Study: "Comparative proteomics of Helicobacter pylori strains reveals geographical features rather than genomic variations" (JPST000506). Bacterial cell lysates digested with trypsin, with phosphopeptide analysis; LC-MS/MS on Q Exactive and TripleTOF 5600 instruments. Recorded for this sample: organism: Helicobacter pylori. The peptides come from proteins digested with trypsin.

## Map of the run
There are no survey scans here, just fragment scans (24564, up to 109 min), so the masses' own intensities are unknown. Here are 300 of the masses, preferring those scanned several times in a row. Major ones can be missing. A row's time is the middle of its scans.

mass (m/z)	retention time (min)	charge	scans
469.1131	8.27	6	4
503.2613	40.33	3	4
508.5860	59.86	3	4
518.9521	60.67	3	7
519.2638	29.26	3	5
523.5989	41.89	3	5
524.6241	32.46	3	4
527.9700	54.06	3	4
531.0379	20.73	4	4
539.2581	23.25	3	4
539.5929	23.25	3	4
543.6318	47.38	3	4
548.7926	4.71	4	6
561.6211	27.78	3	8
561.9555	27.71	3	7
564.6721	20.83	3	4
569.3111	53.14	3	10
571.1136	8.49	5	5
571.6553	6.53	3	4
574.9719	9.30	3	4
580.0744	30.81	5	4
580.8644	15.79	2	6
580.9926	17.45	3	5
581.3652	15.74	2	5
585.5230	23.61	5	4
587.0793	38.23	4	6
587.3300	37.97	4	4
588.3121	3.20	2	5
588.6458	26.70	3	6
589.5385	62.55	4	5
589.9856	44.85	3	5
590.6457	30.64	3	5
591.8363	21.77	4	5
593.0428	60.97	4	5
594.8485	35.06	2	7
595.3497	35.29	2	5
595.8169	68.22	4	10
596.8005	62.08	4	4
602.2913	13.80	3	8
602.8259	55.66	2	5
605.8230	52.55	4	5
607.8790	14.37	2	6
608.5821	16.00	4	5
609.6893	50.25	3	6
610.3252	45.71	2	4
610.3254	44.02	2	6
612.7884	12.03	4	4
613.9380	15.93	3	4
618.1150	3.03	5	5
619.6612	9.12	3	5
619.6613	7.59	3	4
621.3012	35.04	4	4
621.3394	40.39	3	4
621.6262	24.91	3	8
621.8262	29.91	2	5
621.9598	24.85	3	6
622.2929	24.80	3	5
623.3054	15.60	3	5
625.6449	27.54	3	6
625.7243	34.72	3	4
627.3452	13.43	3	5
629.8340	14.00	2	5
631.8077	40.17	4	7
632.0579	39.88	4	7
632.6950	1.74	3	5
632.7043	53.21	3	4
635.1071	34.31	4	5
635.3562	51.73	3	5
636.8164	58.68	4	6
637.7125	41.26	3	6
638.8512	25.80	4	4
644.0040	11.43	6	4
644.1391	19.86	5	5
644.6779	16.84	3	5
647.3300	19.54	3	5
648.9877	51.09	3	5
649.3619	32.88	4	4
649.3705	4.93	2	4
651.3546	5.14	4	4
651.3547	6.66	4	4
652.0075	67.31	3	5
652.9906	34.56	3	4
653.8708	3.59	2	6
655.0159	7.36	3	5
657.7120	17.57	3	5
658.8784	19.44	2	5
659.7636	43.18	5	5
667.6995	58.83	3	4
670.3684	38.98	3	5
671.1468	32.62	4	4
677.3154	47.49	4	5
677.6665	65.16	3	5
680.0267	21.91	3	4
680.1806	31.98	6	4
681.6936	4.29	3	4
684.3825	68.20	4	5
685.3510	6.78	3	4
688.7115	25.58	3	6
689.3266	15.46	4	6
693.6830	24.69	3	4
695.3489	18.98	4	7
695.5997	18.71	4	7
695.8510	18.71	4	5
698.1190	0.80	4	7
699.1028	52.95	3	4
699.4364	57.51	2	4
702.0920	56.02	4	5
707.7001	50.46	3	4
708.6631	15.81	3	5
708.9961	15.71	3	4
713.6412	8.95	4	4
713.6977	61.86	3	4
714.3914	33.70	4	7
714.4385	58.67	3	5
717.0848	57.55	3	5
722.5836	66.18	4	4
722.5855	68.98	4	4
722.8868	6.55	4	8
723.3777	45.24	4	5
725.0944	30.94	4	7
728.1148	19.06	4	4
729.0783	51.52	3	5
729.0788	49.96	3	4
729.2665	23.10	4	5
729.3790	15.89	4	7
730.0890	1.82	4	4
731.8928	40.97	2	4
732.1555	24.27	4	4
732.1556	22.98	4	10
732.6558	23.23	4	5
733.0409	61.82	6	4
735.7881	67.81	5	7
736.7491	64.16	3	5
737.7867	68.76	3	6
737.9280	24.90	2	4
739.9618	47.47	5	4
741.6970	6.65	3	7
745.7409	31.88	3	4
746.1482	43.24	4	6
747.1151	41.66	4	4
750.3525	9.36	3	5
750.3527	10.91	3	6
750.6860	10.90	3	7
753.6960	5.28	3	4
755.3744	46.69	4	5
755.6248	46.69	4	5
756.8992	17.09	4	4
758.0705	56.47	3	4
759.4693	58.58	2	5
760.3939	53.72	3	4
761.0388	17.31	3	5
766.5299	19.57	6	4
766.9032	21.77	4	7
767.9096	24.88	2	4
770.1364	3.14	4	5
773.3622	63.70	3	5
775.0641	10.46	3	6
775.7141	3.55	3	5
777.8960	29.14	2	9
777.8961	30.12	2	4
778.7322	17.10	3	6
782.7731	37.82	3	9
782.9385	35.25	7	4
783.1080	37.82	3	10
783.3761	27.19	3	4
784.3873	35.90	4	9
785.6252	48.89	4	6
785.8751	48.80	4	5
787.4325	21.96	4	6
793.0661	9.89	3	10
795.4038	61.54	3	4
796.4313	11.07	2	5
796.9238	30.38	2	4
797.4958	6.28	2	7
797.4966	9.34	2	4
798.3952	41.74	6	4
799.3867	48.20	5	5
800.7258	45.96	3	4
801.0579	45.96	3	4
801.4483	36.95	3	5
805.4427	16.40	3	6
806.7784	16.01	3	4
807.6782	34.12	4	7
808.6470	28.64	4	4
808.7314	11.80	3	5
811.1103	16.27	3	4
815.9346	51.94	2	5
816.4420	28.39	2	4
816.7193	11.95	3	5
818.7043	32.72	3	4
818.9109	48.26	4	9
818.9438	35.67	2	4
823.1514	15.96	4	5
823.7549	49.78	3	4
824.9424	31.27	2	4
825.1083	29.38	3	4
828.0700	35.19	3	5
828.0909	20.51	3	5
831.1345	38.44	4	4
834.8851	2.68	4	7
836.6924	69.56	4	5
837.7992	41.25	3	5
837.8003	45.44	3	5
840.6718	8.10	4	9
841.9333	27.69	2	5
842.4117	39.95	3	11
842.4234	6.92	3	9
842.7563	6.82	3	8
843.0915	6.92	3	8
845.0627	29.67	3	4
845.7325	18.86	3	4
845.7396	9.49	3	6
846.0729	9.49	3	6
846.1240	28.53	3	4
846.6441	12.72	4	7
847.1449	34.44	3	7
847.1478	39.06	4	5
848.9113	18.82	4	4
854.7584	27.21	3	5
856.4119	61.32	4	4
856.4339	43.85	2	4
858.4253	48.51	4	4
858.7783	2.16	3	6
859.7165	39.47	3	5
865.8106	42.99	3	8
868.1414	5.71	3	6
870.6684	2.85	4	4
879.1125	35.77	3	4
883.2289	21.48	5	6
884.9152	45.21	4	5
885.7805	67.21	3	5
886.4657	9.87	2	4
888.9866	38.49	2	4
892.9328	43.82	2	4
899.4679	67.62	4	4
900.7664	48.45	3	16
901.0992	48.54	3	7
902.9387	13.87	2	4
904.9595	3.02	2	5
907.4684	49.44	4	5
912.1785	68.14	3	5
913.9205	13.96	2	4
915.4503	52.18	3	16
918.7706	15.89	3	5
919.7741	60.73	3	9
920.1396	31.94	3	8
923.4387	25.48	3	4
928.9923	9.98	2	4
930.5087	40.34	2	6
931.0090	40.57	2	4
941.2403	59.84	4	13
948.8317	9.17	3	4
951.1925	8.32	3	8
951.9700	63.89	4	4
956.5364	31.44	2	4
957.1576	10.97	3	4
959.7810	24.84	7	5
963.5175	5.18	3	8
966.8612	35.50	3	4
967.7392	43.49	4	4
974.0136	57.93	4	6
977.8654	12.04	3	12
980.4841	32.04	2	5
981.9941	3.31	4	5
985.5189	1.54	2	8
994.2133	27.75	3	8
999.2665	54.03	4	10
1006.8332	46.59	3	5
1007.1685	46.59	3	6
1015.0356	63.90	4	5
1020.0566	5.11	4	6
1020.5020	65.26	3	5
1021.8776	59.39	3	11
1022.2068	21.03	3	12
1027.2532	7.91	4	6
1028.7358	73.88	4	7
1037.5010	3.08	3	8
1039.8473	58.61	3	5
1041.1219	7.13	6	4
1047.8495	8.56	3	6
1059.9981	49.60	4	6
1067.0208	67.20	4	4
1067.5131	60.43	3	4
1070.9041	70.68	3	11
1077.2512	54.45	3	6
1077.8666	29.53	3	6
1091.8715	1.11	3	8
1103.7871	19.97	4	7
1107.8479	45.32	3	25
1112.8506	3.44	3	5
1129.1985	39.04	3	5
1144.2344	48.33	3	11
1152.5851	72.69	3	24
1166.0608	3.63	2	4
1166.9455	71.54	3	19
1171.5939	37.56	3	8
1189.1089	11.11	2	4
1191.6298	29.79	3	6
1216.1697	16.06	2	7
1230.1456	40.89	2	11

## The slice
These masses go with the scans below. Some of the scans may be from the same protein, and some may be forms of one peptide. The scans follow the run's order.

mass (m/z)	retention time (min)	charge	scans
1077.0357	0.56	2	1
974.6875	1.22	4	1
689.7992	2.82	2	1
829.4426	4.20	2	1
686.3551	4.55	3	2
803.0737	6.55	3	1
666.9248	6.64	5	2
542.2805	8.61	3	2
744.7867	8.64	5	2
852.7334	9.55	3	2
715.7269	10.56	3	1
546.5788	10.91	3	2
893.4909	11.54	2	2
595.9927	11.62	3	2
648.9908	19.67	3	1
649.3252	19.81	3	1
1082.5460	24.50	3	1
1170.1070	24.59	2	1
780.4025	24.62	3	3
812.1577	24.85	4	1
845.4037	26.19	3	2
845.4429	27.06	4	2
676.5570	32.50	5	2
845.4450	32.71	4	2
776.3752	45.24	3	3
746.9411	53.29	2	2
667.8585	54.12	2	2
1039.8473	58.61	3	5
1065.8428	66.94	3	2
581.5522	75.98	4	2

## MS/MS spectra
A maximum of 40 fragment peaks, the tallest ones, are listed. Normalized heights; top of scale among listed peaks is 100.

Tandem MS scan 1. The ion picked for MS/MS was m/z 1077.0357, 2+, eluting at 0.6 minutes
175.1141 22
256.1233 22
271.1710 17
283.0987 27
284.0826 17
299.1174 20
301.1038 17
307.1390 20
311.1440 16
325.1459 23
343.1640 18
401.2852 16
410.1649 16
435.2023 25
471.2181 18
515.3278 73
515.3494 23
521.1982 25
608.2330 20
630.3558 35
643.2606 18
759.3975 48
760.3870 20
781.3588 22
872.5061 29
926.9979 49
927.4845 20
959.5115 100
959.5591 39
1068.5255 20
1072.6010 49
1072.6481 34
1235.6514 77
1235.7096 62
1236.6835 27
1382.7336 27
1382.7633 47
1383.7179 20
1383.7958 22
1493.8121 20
Annotation: 401.2852 is y3 +LLR | 515.3278 is y4 +N | 630.3558 is y5 +D | 759.3975 is y6 +E | 959.5115 is y8 +SL | 1072.6010 is y9 +L | 1235.6514 is y10 +Y | 1382.7336 is y11 +F | 643.2606 is b7 | 283.0987 is b3-H2O | 284.0826 is b3-NH3 | 1068.5255 is precursor-NH3^2+ | 471.2181 is PGTSQ internal
Assignment: QGDPGTSQFYLSLEDNLLR (confidence 0.99)
From: Protein translocase subunit SecA (secA, O25475)

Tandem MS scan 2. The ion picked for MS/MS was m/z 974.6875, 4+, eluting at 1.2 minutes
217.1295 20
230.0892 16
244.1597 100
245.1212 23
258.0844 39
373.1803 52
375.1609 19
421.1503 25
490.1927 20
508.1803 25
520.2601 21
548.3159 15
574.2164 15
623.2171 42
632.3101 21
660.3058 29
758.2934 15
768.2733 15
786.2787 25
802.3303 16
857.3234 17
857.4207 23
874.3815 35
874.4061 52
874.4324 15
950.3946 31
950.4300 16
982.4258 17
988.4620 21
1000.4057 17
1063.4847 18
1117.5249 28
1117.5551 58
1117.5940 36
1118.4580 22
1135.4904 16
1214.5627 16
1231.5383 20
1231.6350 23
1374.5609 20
Annotation: 857.4207 is y8 | 1117.5551 is y10 +PY | 1135.4904 is b10 | 1214.5627 is y11-NH3 | 1118.4580 is b10-NH3 | 1231.5383 is b11-NH3
Assignment: NAPFQFSDNNLSAPC(cam)YSDYLTC(cam)VNPYNDGLVDPK (confidence 0.60)
From: Outer membrane beta-barrel protein (HGK51_07025, A0ABD7CEH1), if the peptide is right

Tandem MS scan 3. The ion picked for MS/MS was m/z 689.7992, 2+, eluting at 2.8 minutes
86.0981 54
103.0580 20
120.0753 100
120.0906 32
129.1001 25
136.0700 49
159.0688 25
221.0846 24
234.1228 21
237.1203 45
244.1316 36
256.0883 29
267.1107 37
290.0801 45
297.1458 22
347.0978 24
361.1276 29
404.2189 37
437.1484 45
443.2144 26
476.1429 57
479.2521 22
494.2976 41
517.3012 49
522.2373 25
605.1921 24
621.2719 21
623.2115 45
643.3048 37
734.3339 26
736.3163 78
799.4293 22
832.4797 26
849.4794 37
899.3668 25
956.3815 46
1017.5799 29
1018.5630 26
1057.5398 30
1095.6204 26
Annotation: 237.1203 is y2 +AF | 643.3048 is y6 | 347.0978 is b3 +DAC(cam) | 476.1429 is b4 +E | 623.2115 is b5 +F | 899.3668 is b7 +IY | 956.3815 is b8 +G | 605.1921 is b5-H2O | 437.1484 is C(cam)EF internal | 86.0981 is imm L/I
Assignment: DAC(cam)EFIYGVSAF (confidence 0.99)
From: DUF262 domain-containing protein (HGK51_04845, A0ABD7CCN1)

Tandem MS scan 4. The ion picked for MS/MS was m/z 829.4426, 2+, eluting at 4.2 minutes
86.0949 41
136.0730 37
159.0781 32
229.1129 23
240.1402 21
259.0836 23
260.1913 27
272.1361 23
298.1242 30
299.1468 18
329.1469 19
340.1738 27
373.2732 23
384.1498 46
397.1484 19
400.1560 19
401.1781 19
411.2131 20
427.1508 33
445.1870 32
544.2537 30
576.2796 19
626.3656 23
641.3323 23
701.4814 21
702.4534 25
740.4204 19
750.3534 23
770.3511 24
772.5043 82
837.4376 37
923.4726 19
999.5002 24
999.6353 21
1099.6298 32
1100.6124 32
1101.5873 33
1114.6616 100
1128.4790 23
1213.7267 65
Annotation: 772.5043 is y7 | 1114.6616 is y10 +NDI | 1213.7267 is y11 +V | 329.1469 is VND internal | 86.0949 is imm L/I
Assignment: EEWVNDIANLTLLK (confidence 0.60)
From: DUF262 domain-containing protein (HGK51_04845, A0ABD7CCN1) (or a close relative), if the peptide is right

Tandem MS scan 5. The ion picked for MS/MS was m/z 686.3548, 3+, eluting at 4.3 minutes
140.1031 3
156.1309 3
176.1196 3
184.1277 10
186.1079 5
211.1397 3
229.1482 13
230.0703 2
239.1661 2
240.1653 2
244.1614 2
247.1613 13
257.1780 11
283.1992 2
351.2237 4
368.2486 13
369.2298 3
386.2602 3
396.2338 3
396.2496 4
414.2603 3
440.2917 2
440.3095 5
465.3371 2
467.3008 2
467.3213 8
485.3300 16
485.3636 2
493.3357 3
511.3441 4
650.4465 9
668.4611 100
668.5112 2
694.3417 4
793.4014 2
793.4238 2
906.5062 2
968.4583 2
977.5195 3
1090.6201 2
Annotation: 244.1614 is y2 +PK | 694.3417 is y6 | 793.4014 is y7 +V | 906.5062 is y8 +L | 977.5195 is y9 +A | 1090.6201 is y10 +L
Assignment: DNEAPIQAGALALVSFSEPK (confidence 0.90)
From: Flagellar hook-basal body protein (HGK51_01810, A0ABD7CBW8)

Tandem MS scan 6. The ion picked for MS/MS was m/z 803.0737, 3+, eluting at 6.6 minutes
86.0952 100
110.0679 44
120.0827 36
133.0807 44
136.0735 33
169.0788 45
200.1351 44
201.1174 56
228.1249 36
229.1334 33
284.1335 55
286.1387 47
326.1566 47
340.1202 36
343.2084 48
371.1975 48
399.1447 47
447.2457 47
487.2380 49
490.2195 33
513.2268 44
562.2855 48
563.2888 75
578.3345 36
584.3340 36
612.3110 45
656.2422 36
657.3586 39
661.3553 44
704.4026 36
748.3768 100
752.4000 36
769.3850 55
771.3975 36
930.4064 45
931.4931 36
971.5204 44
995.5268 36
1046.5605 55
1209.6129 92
Annotation: 562.2855 is y5 | 661.3553 is y6 +V | 748.3768 is y7 +S | 1046.5605 is y10 +NAL | 1209.6129 is y11 +Y | 229.1334 is a3 | 86.0952 is imm L/I | 136.0735 is imm Y
Assignment: NAASLSADGALNLYNALSVATNEK (confidence 0.60)
From: a variant or close relative of Probable L-asparaginase (ansA, O25424), if the peptide is right

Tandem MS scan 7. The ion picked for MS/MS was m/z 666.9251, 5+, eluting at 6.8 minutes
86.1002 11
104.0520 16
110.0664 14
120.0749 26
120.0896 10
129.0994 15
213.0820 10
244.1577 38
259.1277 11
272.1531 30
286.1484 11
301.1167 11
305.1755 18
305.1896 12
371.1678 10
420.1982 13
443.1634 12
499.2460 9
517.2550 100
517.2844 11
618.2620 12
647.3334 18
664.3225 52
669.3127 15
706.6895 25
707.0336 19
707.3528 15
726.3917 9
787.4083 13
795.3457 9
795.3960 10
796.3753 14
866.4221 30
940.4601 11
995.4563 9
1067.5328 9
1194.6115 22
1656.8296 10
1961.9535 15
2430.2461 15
Annotation: -
Assignment: no confident match

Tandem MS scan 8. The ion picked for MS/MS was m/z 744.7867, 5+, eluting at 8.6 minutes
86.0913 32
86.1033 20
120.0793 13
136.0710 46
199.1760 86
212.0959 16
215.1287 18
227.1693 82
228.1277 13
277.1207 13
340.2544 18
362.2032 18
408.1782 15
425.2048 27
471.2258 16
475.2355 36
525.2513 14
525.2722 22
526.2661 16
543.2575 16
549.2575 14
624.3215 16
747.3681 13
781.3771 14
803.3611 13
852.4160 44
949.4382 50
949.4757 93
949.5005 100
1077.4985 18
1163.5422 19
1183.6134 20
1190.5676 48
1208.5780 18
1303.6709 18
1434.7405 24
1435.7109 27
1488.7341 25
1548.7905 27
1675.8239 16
Annotation: 362.2032 is y4 | 525.2722 is y5 +Y | 852.4160 is y9 | 949.4757 is y10 +P | 475.2355 is y10^2+ | 340.2544 is b3 +LIL | 1434.7405 is b13 | 1548.7905 is b30^2+
Assignment: LILPSMIEHNQGTIINLGSIAGTYAYPGGNVYGASK (confidence 0.60)
From: a variant or close relative of NAD(P)-dependent oxidoreductase (B0X56_06745, A0ABD6QW26), if the peptide is right

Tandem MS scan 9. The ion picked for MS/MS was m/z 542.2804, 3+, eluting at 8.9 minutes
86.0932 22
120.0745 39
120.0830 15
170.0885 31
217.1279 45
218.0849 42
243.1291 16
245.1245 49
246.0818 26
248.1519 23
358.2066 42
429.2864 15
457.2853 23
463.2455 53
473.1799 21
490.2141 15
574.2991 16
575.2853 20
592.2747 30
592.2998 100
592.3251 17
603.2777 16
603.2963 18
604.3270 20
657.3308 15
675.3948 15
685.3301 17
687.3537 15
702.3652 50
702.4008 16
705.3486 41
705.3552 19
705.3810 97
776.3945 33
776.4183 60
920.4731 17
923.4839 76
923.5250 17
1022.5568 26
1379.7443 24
Annotation: 463.2455 is y4 | 592.2998 is y5 +E | 705.3810 is y6 +L | 776.4183 is y7 +A | 923.4839 is y8 +F | 1022.5568 is y9 +V | 1379.7443 is y12 +PFI | 490.2141 is b4 | 603.2963 is b5 +I | 702.3652 is b6 +V | 920.4731 is b8 +FA | 358.2066 is y3-H2O | 473.1799 is b4-NH3 | 685.3301 is b6-NH3 | 457.2853 is PFIV internal | 120.0830 is imm F
Assignment: NMPFIVFALESQTK (confidence 0.99)
From: DNA polymerase I (polA, Q9ZJE9)

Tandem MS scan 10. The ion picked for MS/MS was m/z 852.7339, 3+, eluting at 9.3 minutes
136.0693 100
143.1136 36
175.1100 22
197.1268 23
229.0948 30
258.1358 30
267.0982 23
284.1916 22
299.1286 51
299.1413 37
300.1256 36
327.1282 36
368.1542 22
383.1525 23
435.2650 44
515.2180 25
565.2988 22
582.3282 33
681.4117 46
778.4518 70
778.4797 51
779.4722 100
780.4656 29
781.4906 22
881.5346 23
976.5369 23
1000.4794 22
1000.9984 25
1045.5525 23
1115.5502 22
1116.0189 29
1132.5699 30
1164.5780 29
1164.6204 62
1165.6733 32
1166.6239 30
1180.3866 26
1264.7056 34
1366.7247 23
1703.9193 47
Annotation: 435.2650 is y3 +FIR | 582.3282 is y4 +F | 681.4117 is y5 +V | 778.4518 is y6 +P | 1164.6204 is y10 | 1000.4794 is y17^2+ | 1115.5502 is y19^2+ +TE | 327.1282 is b2 +YY | 565.2988 is y4-NH3 | 976.5369 is y8-NH3 | 299.1413 is a2
Assignment: YYTEEGNWDLVGNNTPVFFIR, carrying a sodium ion in place of a proton (+21.982 Da) at an undetermined site (confidence 0.40)
From: Catalase (katA, P77872), if the peptide is right

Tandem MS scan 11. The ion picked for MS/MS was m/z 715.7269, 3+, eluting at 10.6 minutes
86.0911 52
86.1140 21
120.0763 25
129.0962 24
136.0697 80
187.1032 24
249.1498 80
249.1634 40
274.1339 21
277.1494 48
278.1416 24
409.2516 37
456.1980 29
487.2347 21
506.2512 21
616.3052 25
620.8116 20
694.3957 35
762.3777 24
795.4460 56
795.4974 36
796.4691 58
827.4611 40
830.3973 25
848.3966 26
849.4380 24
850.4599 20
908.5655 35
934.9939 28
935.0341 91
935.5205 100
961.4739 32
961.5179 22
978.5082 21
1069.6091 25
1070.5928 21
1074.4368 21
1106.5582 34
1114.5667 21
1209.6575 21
Annotation: 409.2516 is y3 +YVK | 795.4460 is y7 | 935.0341 is y16^2+ | 277.1494 is b2 +YL | 1106.5582 is b9-H2O | 249.1634 is a2 | 506.2512 is RYW internal
Assignment: YLPSRYWASILTTALYVK (confidence 0.60)
From: DUF262 domain-containing protein (HGK51_04845, A0ABD7CCN1), if the peptide is right

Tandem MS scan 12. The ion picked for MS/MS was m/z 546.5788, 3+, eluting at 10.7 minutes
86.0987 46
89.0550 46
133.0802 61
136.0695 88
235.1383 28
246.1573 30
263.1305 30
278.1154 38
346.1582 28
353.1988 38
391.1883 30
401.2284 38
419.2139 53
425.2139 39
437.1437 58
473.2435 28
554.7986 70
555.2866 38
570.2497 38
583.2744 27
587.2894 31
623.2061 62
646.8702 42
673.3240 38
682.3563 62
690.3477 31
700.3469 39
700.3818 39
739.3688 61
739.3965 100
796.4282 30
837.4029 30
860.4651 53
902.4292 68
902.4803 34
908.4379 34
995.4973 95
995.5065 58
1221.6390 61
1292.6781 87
Annotation: 425.2139 is y3 +FMK | 583.2744 is y5 +SA | 682.3563 is y6 +V | 739.3688 is y7 +G | 902.4292 is y8 +Y | 623.2061 is b5
Assignment: DAC(cam)EFIYGVSAFMK (confidence 0.90)
From: DUF262 domain-containing protein (HGK51_04845, A0ABD7CCN1)

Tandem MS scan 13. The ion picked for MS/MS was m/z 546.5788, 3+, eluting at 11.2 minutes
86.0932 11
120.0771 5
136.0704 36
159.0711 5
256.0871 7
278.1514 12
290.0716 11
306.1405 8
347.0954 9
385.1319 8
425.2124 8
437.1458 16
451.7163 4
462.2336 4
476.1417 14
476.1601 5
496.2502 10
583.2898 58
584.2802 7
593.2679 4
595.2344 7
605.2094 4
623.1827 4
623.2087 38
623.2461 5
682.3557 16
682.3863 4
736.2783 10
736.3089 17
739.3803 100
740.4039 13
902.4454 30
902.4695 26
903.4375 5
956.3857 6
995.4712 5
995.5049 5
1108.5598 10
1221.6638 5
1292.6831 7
Same precursor as scan 12. The peaks in common include scan 12's b5, y3, y6, y7 and y8.
Annotation: 278.1514 is y2 +MK | 425.2124 is y3 +F | 496.2502 is y4 +A | 583.2898 is y5 +S | 682.3557 is y6 +V | 739.3803 is y7 +G | 902.4454 is y8 +Y | 451.7163 is y8^2+ | 347.0954 is b3 +DAC(cam) | 476.1417 is b4 +E | 623.2087 is b5 +F | 736.3089 is b6 +I | 956.3857 is b8 +YG | 605.2094 is b5-H2O | 306.1405 is SAF internal | 437.1458 is C(cam)EF internal | 86.0932 is imm L/I
Assignment: DAC(cam)EFIYGVSAFMK (confidence 0.99)
From: DUF262 domain-containing protein (HGK51_04845, A0ABD7CCN1)

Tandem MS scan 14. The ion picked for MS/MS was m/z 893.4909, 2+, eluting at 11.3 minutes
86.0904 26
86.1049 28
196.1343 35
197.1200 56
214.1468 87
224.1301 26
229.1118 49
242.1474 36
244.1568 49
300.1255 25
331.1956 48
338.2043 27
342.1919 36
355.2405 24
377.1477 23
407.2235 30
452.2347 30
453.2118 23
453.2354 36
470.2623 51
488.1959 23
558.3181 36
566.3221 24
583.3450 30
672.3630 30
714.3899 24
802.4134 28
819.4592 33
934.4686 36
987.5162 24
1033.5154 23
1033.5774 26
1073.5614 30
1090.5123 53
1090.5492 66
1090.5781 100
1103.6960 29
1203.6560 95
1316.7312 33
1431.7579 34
Annotation: 331.1956 is y3 +SPK | 558.3181 is y5 +LN | 672.3630 is y6 +N | 934.4686 is y8 +DF | 1033.5154 is y9 +V | 1090.5492 is y10 +G | 1203.6560 is y11 +I | 1316.7312 is y12 +L | 1431.7579 is y13 +D | 242.1474 is b2 +QI | 355.2405 is b3 +L | 470.2623 is b4 +D | 583.3450 is b5 +L | 802.4134 is y7-NH3 | 338.2043 is b3-NH3 | 453.2354 is b4-NH3 | 566.3221 is b5-NH3 | 377.1477 is DFN internal
Assignment: QILDLIGVDFNLNSPK (confidence 0.99)
From: DNA polymerase I (polA, Q9ZJE9)

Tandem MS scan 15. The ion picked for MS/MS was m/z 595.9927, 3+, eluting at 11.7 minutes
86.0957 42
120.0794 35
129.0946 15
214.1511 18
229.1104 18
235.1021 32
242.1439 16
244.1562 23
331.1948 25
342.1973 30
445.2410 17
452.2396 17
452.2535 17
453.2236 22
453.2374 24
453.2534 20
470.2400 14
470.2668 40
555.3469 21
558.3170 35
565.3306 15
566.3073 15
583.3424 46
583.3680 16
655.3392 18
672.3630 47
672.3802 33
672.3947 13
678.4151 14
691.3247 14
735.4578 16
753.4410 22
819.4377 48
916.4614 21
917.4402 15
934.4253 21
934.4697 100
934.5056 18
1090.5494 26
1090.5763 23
Same neutral mass as scan 14, at another charge and at about the same time. Recurring here: that scan's b4, b5, y3, y5, y6, y8 and y10.
Annotation: 331.1948 is y3 +SPK | 445.2410 is y4 +N | 558.3170 is y5 +L | 672.3630 is y6 +N | 819.4377 is y7 +F | 934.4697 is y8 +D | 1090.5494 is y10 +GV | 470.2668 is b4 | 583.3424 is b5 +L | 753.4410 is b7 +IG | 655.3392 is y6-NH3 | 916.4614 is y8-H2O | 917.4402 is y8-NH3 | 452.2535 is b4-H2O | 453.2374 is b4-NH3 | 565.3306 is b5-H2O | 566.3073 is b5-NH3 | 678.4151 is b6-H2O | 214.1511 is a2 | 555.3469 is a5 | 86.0957 is imm L/I | 120.0794 is imm F
Assignment: QILDLIGVDFNLNSPK (confidence 0.99)
From: DNA polymerase I (polA, Q9ZJE9)

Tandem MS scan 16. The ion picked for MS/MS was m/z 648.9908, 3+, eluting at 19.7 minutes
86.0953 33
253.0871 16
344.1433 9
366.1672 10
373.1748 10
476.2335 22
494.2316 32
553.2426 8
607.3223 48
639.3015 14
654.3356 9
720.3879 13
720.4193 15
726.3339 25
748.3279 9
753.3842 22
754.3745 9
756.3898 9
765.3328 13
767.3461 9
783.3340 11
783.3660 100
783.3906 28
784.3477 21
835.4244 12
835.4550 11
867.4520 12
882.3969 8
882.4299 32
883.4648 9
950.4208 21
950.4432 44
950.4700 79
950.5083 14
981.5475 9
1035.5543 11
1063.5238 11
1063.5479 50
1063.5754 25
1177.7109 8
Annotation: 639.3015 is y5 | 726.3339 is y6 +S | 783.3660 is y7 +G | 882.4299 is y8 +V | 494.2316 is b5 | 607.3223 is b6 +L | 835.4244 is b8 +ID | 950.4700 is b9 +D | 1063.5479 is b10 +L | 753.3842 is y14-NH3^2+ | 476.2335 is b5-H2O | 344.1433 is IDD internal | 86.0953 is imm L/I
Assignment: DHLGALIDDLVGSYTNNK (confidence 0.90)
From: DUF262 domain-containing protein (HGK51_04845, A0ABD7CCN1)

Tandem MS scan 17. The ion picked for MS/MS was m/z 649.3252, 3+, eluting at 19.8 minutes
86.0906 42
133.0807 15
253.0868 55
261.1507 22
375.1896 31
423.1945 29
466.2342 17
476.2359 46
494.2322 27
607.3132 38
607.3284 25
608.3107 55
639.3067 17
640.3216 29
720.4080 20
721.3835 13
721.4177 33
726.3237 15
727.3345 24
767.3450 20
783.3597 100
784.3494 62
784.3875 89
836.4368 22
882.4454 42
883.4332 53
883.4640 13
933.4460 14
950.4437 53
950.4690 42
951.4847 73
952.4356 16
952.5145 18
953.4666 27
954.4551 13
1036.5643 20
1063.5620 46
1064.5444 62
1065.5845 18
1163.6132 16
Annotation: 261.1507 is y2 +NK | 639.3067 is y5 +YTN | 783.3597 is y7 +GS | 882.4454 is y8 +V | 423.1945 is b4 | 494.2322 is b5 +A | 607.3132 is b6 +L | 720.4080 is b7 +I | 950.4690 is b9 +DD | 1063.5620 is b10 +L | 608.3107 is b6 13C | 721.4177 is b7 13C
Assignment: DHLGALIDDLVGSYTNNK at M+1 (confidence 0.99)
From: DUF262 domain-containing protein (HGK51_04845, A0ABD7CCN1)

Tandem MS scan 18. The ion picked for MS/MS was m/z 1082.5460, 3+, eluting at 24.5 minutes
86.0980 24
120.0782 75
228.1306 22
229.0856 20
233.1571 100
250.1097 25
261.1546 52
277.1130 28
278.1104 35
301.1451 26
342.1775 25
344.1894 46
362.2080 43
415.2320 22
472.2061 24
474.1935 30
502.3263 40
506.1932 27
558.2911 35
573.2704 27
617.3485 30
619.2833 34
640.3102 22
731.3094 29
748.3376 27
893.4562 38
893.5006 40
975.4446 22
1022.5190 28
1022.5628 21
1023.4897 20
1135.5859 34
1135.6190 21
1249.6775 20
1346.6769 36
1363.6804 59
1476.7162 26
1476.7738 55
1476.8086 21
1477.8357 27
Annotation: 502.3263 is y4 | 617.3485 is y5 +D | 893.4562 is y7 +FE | 1022.5190 is y8 +E | 1135.5859 is y9 +L | 1363.6804 is y11 +NN | 1476.7738 is y12 +L | 261.1546 is b2 +FL | 362.2080 is b3 +T | 1346.6769 is y11-NH3 | 344.1894 is b3-H2O | 415.2320 is b4-H2O | 342.1775 is NNI internal | 506.1932 is NYNN internal | 86.0980 is imm L/I | 120.0782 is imm F
Assignment: FLTAQNYNNIFENTVLNNLEFEDNLKK (confidence 0.90)
From: DUF262 domain-containing protein (HGK51_04845, A0ABD7CCN1)

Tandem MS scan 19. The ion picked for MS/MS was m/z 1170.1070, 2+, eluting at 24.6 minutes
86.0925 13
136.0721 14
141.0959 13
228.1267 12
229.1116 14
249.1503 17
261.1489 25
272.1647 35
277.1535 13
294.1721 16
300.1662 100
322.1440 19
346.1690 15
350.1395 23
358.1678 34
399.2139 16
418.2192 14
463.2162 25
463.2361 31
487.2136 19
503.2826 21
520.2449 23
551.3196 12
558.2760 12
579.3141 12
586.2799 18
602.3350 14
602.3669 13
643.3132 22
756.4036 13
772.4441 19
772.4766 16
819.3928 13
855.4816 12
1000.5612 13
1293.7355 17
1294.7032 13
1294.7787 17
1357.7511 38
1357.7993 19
Annotation: 503.2826 is y4 | 772.4441 is y7 +GIV | 1000.5612 is y9 +EV | 1357.7511 is y12 +PLM(ox) | 300.1662 is b2 +IW | 463.2361 is b3 +Y | 819.3928 is b6 +LQD | 1293.7355 is y12-CH4SO | 136.0721 is imm Y
Assignment: IWYLQDYPLM(ox)EVGIVELNK (confidence 0.90)
From: Catalase (katA, P77872)

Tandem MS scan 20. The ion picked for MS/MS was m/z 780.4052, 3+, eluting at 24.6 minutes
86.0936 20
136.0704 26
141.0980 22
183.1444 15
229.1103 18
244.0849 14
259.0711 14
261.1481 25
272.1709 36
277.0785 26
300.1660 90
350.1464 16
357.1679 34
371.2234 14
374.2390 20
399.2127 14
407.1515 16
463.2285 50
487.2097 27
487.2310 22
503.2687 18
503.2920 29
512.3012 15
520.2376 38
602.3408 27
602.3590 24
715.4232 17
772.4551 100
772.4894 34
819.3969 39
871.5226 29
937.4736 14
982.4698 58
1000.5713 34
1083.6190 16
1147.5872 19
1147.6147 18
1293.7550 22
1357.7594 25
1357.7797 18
The same neutral mass as scan 19, at another charge and at about the same time. Recurring here: scan 19's b2, b3, b6, y4, y7, y9 and y12.
Annotation: 374.2390 is y3 +LNK | 503.2920 is y4 +E | 602.3590 is y5 +V | 715.4232 is y6 +I | 772.4551 is y7 +G | 871.5226 is y8 +V | 1000.5713 is y9 +E | 1147.6147 is y10 +M(ox) | 1357.7594 is y12 +PL | 300.1660 is b2 +IW | 463.2285 is b3 +Y | 819.3969 is b6 +LQD | 982.4698 is b7 +Y | 272.1709 is a2 | 350.1464 is WY internal | 520.2376 is YLQD internal | 86.0936 is imm L/I
Assignment: IWYLQDYPLM(ox)EVGIVELNK (confidence 0.99)
From: Catalase (katA, P77872)

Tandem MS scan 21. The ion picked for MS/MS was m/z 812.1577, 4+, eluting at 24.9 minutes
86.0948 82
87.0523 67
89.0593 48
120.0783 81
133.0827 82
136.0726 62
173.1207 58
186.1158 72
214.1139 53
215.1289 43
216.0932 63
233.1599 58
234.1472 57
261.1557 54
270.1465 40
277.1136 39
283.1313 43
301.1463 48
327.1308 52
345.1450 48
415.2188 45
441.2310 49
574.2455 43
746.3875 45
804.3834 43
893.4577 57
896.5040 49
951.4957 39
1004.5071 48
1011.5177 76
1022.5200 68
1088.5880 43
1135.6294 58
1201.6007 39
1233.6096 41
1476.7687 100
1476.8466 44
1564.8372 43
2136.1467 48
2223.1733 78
The same neutral mass as scan 18, in a different charge state and at about the same time. The peaks in common include that scan's b2, y7, y8 and y12.
Annotation: 893.4577 is y7 | 1022.5200 is y8 +E | 1476.7687 is y12 | 261.1557 is b2 +FL | 1004.5071 is y8-H2O | 951.4957 is y16-H2O^2+ | 86.0948 is imm L/I | 120.0783 is imm F
Assignment: FLTAQNYNNIFENTVLNNLEFEDNLKK (confidence 0.60)
From: DUF262 domain-containing protein (HGK51_04845, A0ABD7CCN1), if the peptide is right

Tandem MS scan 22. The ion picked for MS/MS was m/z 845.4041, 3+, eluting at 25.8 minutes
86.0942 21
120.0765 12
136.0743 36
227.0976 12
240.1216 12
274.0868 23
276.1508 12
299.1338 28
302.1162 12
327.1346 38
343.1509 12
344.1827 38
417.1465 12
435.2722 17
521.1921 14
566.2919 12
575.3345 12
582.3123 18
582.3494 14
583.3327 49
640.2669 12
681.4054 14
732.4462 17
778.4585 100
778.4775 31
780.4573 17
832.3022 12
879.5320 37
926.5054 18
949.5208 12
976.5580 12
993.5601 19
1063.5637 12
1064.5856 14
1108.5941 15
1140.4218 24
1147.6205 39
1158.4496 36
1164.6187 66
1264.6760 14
Annotation: 435.2722 is y3 +FIR | 582.3494 is y4 +F | 681.4054 is y5 +V | 778.4585 is y6 +P | 993.5601 is y8 +NT | 1164.6187 is y10 +GN | 327.1346 is b2 +YY | 1158.4496 is b9 | 1140.4218 is b9-H2O | 299.1338 is a2 | 302.1162 is WD internal | 86.0942 is imm L/I | 136.0743 is imm Y
Assignment: YYTEEGNWDLVGNNTPVFFIR (confidence 0.90)
From: Catalase (katA, P77872)

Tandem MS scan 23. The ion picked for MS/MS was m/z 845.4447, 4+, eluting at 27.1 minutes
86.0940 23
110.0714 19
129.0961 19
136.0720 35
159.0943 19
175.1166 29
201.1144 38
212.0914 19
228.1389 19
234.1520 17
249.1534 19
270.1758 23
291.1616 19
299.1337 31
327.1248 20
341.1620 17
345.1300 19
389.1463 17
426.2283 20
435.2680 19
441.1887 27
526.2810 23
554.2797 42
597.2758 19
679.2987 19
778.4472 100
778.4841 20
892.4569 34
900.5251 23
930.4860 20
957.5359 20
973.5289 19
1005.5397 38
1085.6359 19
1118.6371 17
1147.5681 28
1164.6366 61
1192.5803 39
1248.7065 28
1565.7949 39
Annotation: 234.1520 is y2 +SK | 957.5359 is y8 | 1085.6359 is y9 +K | 1248.7065 is y10 +Y | 892.4569 is b9 | 1005.5397 is b10 +I | 1118.6371 is b11 +I | 1147.5681 is b23^2+ | 86.0940 is imm L/I | 110.0714 is imm H
Assignment: LGVEAEVHGIIGATENMIGPAAYKPD(cam)DILISK (confidence 0.15) or LGVEAEVHGIIGATENMIGPAAYKPDD(cam)ILISK (confidence 0.15) or LGVEAEVHGIIGATENMIGPAAYK(cam)PDDILISK (confidence 0.05)
The fragments leave the site open.
From: Cytosol aminopeptidase (pepA, O25294), if the peptide is right

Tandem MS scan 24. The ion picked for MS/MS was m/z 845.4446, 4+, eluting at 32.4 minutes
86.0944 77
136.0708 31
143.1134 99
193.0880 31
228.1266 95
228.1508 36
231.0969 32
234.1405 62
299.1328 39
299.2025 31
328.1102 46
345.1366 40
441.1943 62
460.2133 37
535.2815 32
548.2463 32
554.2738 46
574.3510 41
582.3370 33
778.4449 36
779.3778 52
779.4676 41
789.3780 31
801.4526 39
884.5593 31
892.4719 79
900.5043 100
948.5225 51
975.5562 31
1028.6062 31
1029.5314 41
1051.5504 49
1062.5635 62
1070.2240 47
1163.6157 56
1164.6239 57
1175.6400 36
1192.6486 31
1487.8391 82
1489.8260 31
Annotation: -
Assignment: not identified

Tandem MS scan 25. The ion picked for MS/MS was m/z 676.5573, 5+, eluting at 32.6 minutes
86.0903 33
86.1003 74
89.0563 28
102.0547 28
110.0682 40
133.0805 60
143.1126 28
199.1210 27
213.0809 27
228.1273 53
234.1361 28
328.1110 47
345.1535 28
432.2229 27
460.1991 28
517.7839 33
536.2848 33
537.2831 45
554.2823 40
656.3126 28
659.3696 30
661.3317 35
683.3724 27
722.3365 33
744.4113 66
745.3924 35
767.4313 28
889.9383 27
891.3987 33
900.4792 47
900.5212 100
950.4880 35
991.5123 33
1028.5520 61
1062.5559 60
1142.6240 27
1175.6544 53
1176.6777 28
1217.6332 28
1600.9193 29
Annotation: -
Assignment: none found

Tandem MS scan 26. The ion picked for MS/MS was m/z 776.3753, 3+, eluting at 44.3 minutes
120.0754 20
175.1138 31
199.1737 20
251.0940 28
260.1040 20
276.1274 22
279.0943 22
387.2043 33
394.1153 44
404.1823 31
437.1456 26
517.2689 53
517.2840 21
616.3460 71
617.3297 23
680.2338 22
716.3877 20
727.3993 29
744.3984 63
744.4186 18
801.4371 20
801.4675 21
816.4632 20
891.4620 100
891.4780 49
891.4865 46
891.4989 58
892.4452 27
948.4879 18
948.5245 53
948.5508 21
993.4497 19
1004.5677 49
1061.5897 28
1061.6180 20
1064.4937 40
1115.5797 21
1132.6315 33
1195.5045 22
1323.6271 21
Annotation: 404.1823 is y3 +NDR | 517.2689 is y4 +L | 616.3460 is y5 +V | 744.3984 is y6 +Q | 891.4620 is y7 +F | 1004.5677 is y8 +I | 1132.6315 is y9 +Q | 387.2043 is b3 +IIC(cam) | 993.4497 is b8 | 1195.5045 is b10 +AM | 1115.5797 is y9-NH3 | 437.1456 is C(cam)FE internal
Assignment: IIC(cam)FEQDSAMQIFQVLNDR (confidence 0.99)
From: DUF262 domain-containing protein (HGK51_04845, A0ABD7CCN1)

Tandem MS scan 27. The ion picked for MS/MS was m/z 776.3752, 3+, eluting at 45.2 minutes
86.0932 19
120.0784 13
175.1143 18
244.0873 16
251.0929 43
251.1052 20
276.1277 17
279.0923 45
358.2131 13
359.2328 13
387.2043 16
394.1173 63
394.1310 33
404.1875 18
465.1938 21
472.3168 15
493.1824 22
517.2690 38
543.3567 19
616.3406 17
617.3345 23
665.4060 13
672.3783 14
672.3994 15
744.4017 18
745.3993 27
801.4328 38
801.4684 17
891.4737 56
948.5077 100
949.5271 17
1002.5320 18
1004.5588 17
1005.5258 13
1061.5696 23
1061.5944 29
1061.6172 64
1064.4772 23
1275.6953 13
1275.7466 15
Same precursor as scan 26. Shared peaks include scan 26's b3, y3, y4, y5, y6, y7 and y8.
Annotation: 404.1875 is y3 +NDR | 517.2690 is y4 +L | 616.3406 is y5 +V | 744.4017 is y6 +Q | 891.4737 is y7 +F | 1004.5588 is y8 +I | 387.2043 is b3 +IIC(cam) | 1064.4772 is b9 | 120.0784 is imm F
Assignment: IIC(cam)FEQDSAMQIFQVLNDR (confidence 0.90)
From: DUF262 domain-containing protein (HGK51_04845, A0ABD7CCN1)

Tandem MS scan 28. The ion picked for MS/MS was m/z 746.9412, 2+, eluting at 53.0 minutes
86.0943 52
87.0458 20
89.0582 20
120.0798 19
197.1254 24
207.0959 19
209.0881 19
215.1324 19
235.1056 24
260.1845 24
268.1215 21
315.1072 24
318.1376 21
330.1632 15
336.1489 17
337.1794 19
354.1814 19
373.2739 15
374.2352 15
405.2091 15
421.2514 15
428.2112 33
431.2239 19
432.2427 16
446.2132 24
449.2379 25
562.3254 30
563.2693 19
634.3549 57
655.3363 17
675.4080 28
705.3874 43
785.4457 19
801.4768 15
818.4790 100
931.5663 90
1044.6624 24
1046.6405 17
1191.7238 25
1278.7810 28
Annotation: 373.2739 is y3 +ILK | 634.3549 is y5 +C(cam)T | 705.3874 is y6 +A | 818.4790 is y7 +L | 931.5663 is y8 +I | 1044.6624 is y9 +I | 1191.7238 is y10 +F | 449.2379 is b4 | 562.3254 is b5 +I | 675.4080 is b6 +I | 197.1254 is b2-H2O | 431.2239 is b4-H2O | 235.1056 is SF internal | 86.0943 is imm L/I | 120.0798 is imm F
Assignment: LTSFIILAC(cam)TILK (confidence 0.99)
From: a variant or close relative of DUF262 domain-containing protein (HGK51_04845, A0ABD7CCN1)

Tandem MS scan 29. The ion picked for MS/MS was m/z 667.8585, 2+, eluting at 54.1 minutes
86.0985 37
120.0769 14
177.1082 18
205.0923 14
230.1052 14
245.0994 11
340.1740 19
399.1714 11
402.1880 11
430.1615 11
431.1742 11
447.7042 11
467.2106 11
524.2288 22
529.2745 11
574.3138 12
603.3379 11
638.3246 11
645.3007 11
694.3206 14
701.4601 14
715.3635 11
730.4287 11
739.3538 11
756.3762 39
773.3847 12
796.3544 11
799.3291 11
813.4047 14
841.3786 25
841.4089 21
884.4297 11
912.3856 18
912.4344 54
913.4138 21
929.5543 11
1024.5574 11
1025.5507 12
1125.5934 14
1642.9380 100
Annotation: -
Assignment: unknown

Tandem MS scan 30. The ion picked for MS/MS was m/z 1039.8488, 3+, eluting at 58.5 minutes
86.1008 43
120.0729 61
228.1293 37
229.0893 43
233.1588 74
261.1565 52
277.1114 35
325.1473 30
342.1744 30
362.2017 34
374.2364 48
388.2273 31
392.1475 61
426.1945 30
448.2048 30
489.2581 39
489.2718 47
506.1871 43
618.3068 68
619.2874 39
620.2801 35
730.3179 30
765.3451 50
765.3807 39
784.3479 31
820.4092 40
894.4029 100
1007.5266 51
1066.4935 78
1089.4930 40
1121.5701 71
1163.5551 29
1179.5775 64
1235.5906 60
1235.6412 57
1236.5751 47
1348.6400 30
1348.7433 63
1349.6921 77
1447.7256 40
Against scan 18, this peptide measures about 128.09 Da lighter. Shared peaks include scan 18's b2 and b3. Shifted by that mass: scan 18's y4 to 374.2364 (y3 here), y7 to 765.3807 (y6 here), y11 to 1235.5906 (y10 here).
Annotation: 374.2364 is y3 +NLK | 489.2718 is y4 +D | 618.3068 is y5 +E | 765.3807 is y6 +F | 894.4029 is y7 +E | 1235.5906 is y10 +NNL | 1447.7256 is y12 +VL | 261.1565 is b2 +FL | 362.2017 is b3 +T | 1066.4935 is b9 | 1179.5775 is b10 +I | 820.4092 is b7-H2O | 342.1744 is NNI internal | 506.1871 is FEDN internal
Assignment: FLTAQNYNNIFENTVLNNLEFEDNLK (confidence 0.90)
From: DUF262 domain-containing protein (HGK51_04845, A0ABD7CCN1)

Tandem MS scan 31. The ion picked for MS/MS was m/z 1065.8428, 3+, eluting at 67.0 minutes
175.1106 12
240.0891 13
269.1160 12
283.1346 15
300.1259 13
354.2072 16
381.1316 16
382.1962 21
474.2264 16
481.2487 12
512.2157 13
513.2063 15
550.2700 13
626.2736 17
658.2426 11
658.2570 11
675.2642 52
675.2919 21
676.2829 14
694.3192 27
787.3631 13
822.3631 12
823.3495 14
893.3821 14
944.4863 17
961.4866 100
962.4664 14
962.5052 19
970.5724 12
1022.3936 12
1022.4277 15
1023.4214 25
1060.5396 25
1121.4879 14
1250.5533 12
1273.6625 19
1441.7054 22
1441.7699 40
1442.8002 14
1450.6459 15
Annotation: 474.2264 is y4 | 694.3192 is y6 +GY | 961.4866 is y9 +PGI | 481.2487 is y9^2+ | 1060.5396 is y10 +V | 1273.6625 is y12 +NV | 1441.7699 is y14 +PA | 512.2157 is b4 | 675.2642 is b5 +Y | 822.3631 is b6 +F | 893.3821 is b7 +A | 1022.4277 is b8 +E | 1121.4879 is b9 +V | 1250.5533 is b10 +E | 658.2426 is b5-NH3
Assignment: (cam)-NPENYFAEVEQAAFSPANVVPGIGYSPDR (confidence 0.35) or NPE(cam)NYFAEVEQAAFSPANVVPGIGYSPDR (confidence 0.05)
The fragments leave the site open.
From: Catalase (katA, P77872), if the peptide is right

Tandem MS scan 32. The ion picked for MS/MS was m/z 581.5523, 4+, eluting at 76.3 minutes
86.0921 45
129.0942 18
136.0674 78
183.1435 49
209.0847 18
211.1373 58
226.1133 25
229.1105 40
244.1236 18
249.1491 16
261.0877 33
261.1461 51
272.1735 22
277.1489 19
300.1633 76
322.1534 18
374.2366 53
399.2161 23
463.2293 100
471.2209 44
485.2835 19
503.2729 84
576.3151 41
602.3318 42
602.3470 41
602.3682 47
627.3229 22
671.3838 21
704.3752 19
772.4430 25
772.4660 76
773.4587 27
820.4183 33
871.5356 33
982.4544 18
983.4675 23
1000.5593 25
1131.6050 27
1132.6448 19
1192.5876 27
Relative to scan 20, the neutral mass is about 16.01 Da lighter. Recurring here: scan 20's b2, b3, b7, y3, y5, y7, y8 and y9. Moved by the same mass: scan 20's y10 to 1131.6050.
Annotation: 374.2366 is y3 +LNK | 503.2729 is y4 +E | 602.3470 is y5 +V | 772.4660 is y7 +GI | 871.5356 is y8 +V | 1000.5593 is y9 +E | 1131.6050 is y10 +M | 671.3838 is y12^2+ +PL | 300.1633 is b2 +IW | 463.2293 is b3 +Y | 576.3151 is b4 +L | 704.3752 is b5 +Q | 982.4544 is b7 +DY | 1192.5876 is b9 +PL | 244.1236 is y2-NH3 | 272.1735 is a2 | 471.2209 is PLME internal
Assignment: IWYLQDYPLMEVGIVELNK (confidence 0.99)
From: Catalase (katA, P77872)

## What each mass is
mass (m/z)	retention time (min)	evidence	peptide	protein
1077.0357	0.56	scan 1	QGDPGTSQFYLSLEDNLLR	secA
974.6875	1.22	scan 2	NAPFQFSDNNLSAPC(cam)YSDYLTC(cam)VNPYNDGLVDPK (uncertain)	Outer membrane beta-barrel protein (A0ABD7CEH1), if the peptide is right
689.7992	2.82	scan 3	DAC(cam)EFIYGVSAF	DUF262 domain-containing protein (A0ABD7CCN1)
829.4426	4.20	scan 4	EEWVNDIANLTLLK (uncertain)	DUF262 domain-containing protein (A0ABD7CCN1) (or a close relative), if the peptide is right
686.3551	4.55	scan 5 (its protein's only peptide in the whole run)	DNEAPIQAGALALVSFSEPK	Flagellar hook-basal body protein (A0ABD7CBW8) (rests on one peptide)
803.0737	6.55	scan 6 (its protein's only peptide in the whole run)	NAASLSADGALNLYNALSVATNEK (uncertain)	a variant or close relative of ansA, if the peptide is right (rests on one peptide)
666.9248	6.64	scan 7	not assigned	-
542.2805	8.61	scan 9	NMPFIVFALESQTK	polA
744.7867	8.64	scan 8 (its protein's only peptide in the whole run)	LILPSMIEHNQGTIINLGSIAGTYAYPGGNVYGASK (uncertain)	a variant or close relative of NAD(P)-dependent oxidoreductase (A0ABD6QW26), if the peptide is right (rests on one peptide)
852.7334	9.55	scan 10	YYTEEGNWDLVGNNTPVFFIR with a sodium ion in place of a proton (+21.982 Da) (unlocalised) (only a guess)	katA, if the peptide is right
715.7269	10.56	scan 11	YLPSRYWASILTTALYVK (uncertain)	DUF262 domain-containing protein (A0ABD7CCN1), if the peptide is right
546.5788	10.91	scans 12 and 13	DAC(cam)EFIYGVSAFMK	DUF262 domain-containing protein (A0ABD7CCN1)
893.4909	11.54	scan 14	QILDLIGVDFNLNSPK	polA
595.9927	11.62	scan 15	QILDLIGVDFNLNSPK	polA
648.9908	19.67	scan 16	DHLGALIDDLVGSYTNNK	DUF262 domain-containing protein (A0ABD7CCN1)
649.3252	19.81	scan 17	DHLGALIDDLVGSYTNNK at M+1	DUF262 domain-containing protein (A0ABD7CCN1)
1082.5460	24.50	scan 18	FLTAQNYNNIFENTVLNNLEFEDNLKK	DUF262 domain-containing protein (A0ABD7CCN1)
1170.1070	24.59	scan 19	IWYLQDYPLM(ox)EVGIVELNK	katA
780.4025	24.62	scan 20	IWYLQDYPLM(ox)EVGIVELNK	katA
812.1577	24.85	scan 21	FLTAQNYNNIFENTVLNNLEFEDNLKK (uncertain)	DUF262 domain-containing protein (A0ABD7CCN1), if the peptide is right
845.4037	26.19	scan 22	YYTEEGNWDLVGNNTPVFFIR	katA
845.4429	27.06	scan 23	LGVEAEVHGIIGATENMIGPAAYKPD(cam)DILISK (only a guess)	pepA, if the peptide is right
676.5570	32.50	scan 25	not assigned	-
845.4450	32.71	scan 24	not assigned	-
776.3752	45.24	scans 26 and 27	IIC(cam)FEQDSAMQIFQVLNDR	DUF262 domain-containing protein (A0ABD7CCN1)
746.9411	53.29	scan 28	LTSFIILAC(cam)TILK	a variant or close relative of DUF262 domain-containing protein (A0ABD7CCN1)
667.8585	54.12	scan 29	not assigned	-
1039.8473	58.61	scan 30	FLTAQNYNNIFENTVLNNLEFEDNLK	DUF262 domain-containing protein (A0ABD7CCN1)
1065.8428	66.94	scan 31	(cam)-NPENYFAEVEQAAFSPANVVPGIGYSPDR (only a guess)	katA, if the peptide is right
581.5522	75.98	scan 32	IWYLQDYPLMEVGIVELNK	katA

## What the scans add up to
- Scans 3, 12, 13, 16, 17, 18, 26, 27, 28 and 30: 7 peptides of DUF262 domain-containing protein (HGK51_04845, A0ABD7CCN1) or of its close relatives. Scans 4, 11 and 21 may belong here too.
- Scans 9, 14 and 15: 2 peptides of DNA polymerase I (polA, Q9ZJE9). These scans cover residues 60-73 and 546-561 of its 897 residues.
- Scans 19, 20, 22 and 32: 2 peptides of Catalase (katA, P77872). These scans cover residues 117-137 and 283-301 of its 505 residues. Scans 10 and 31 may belong here too.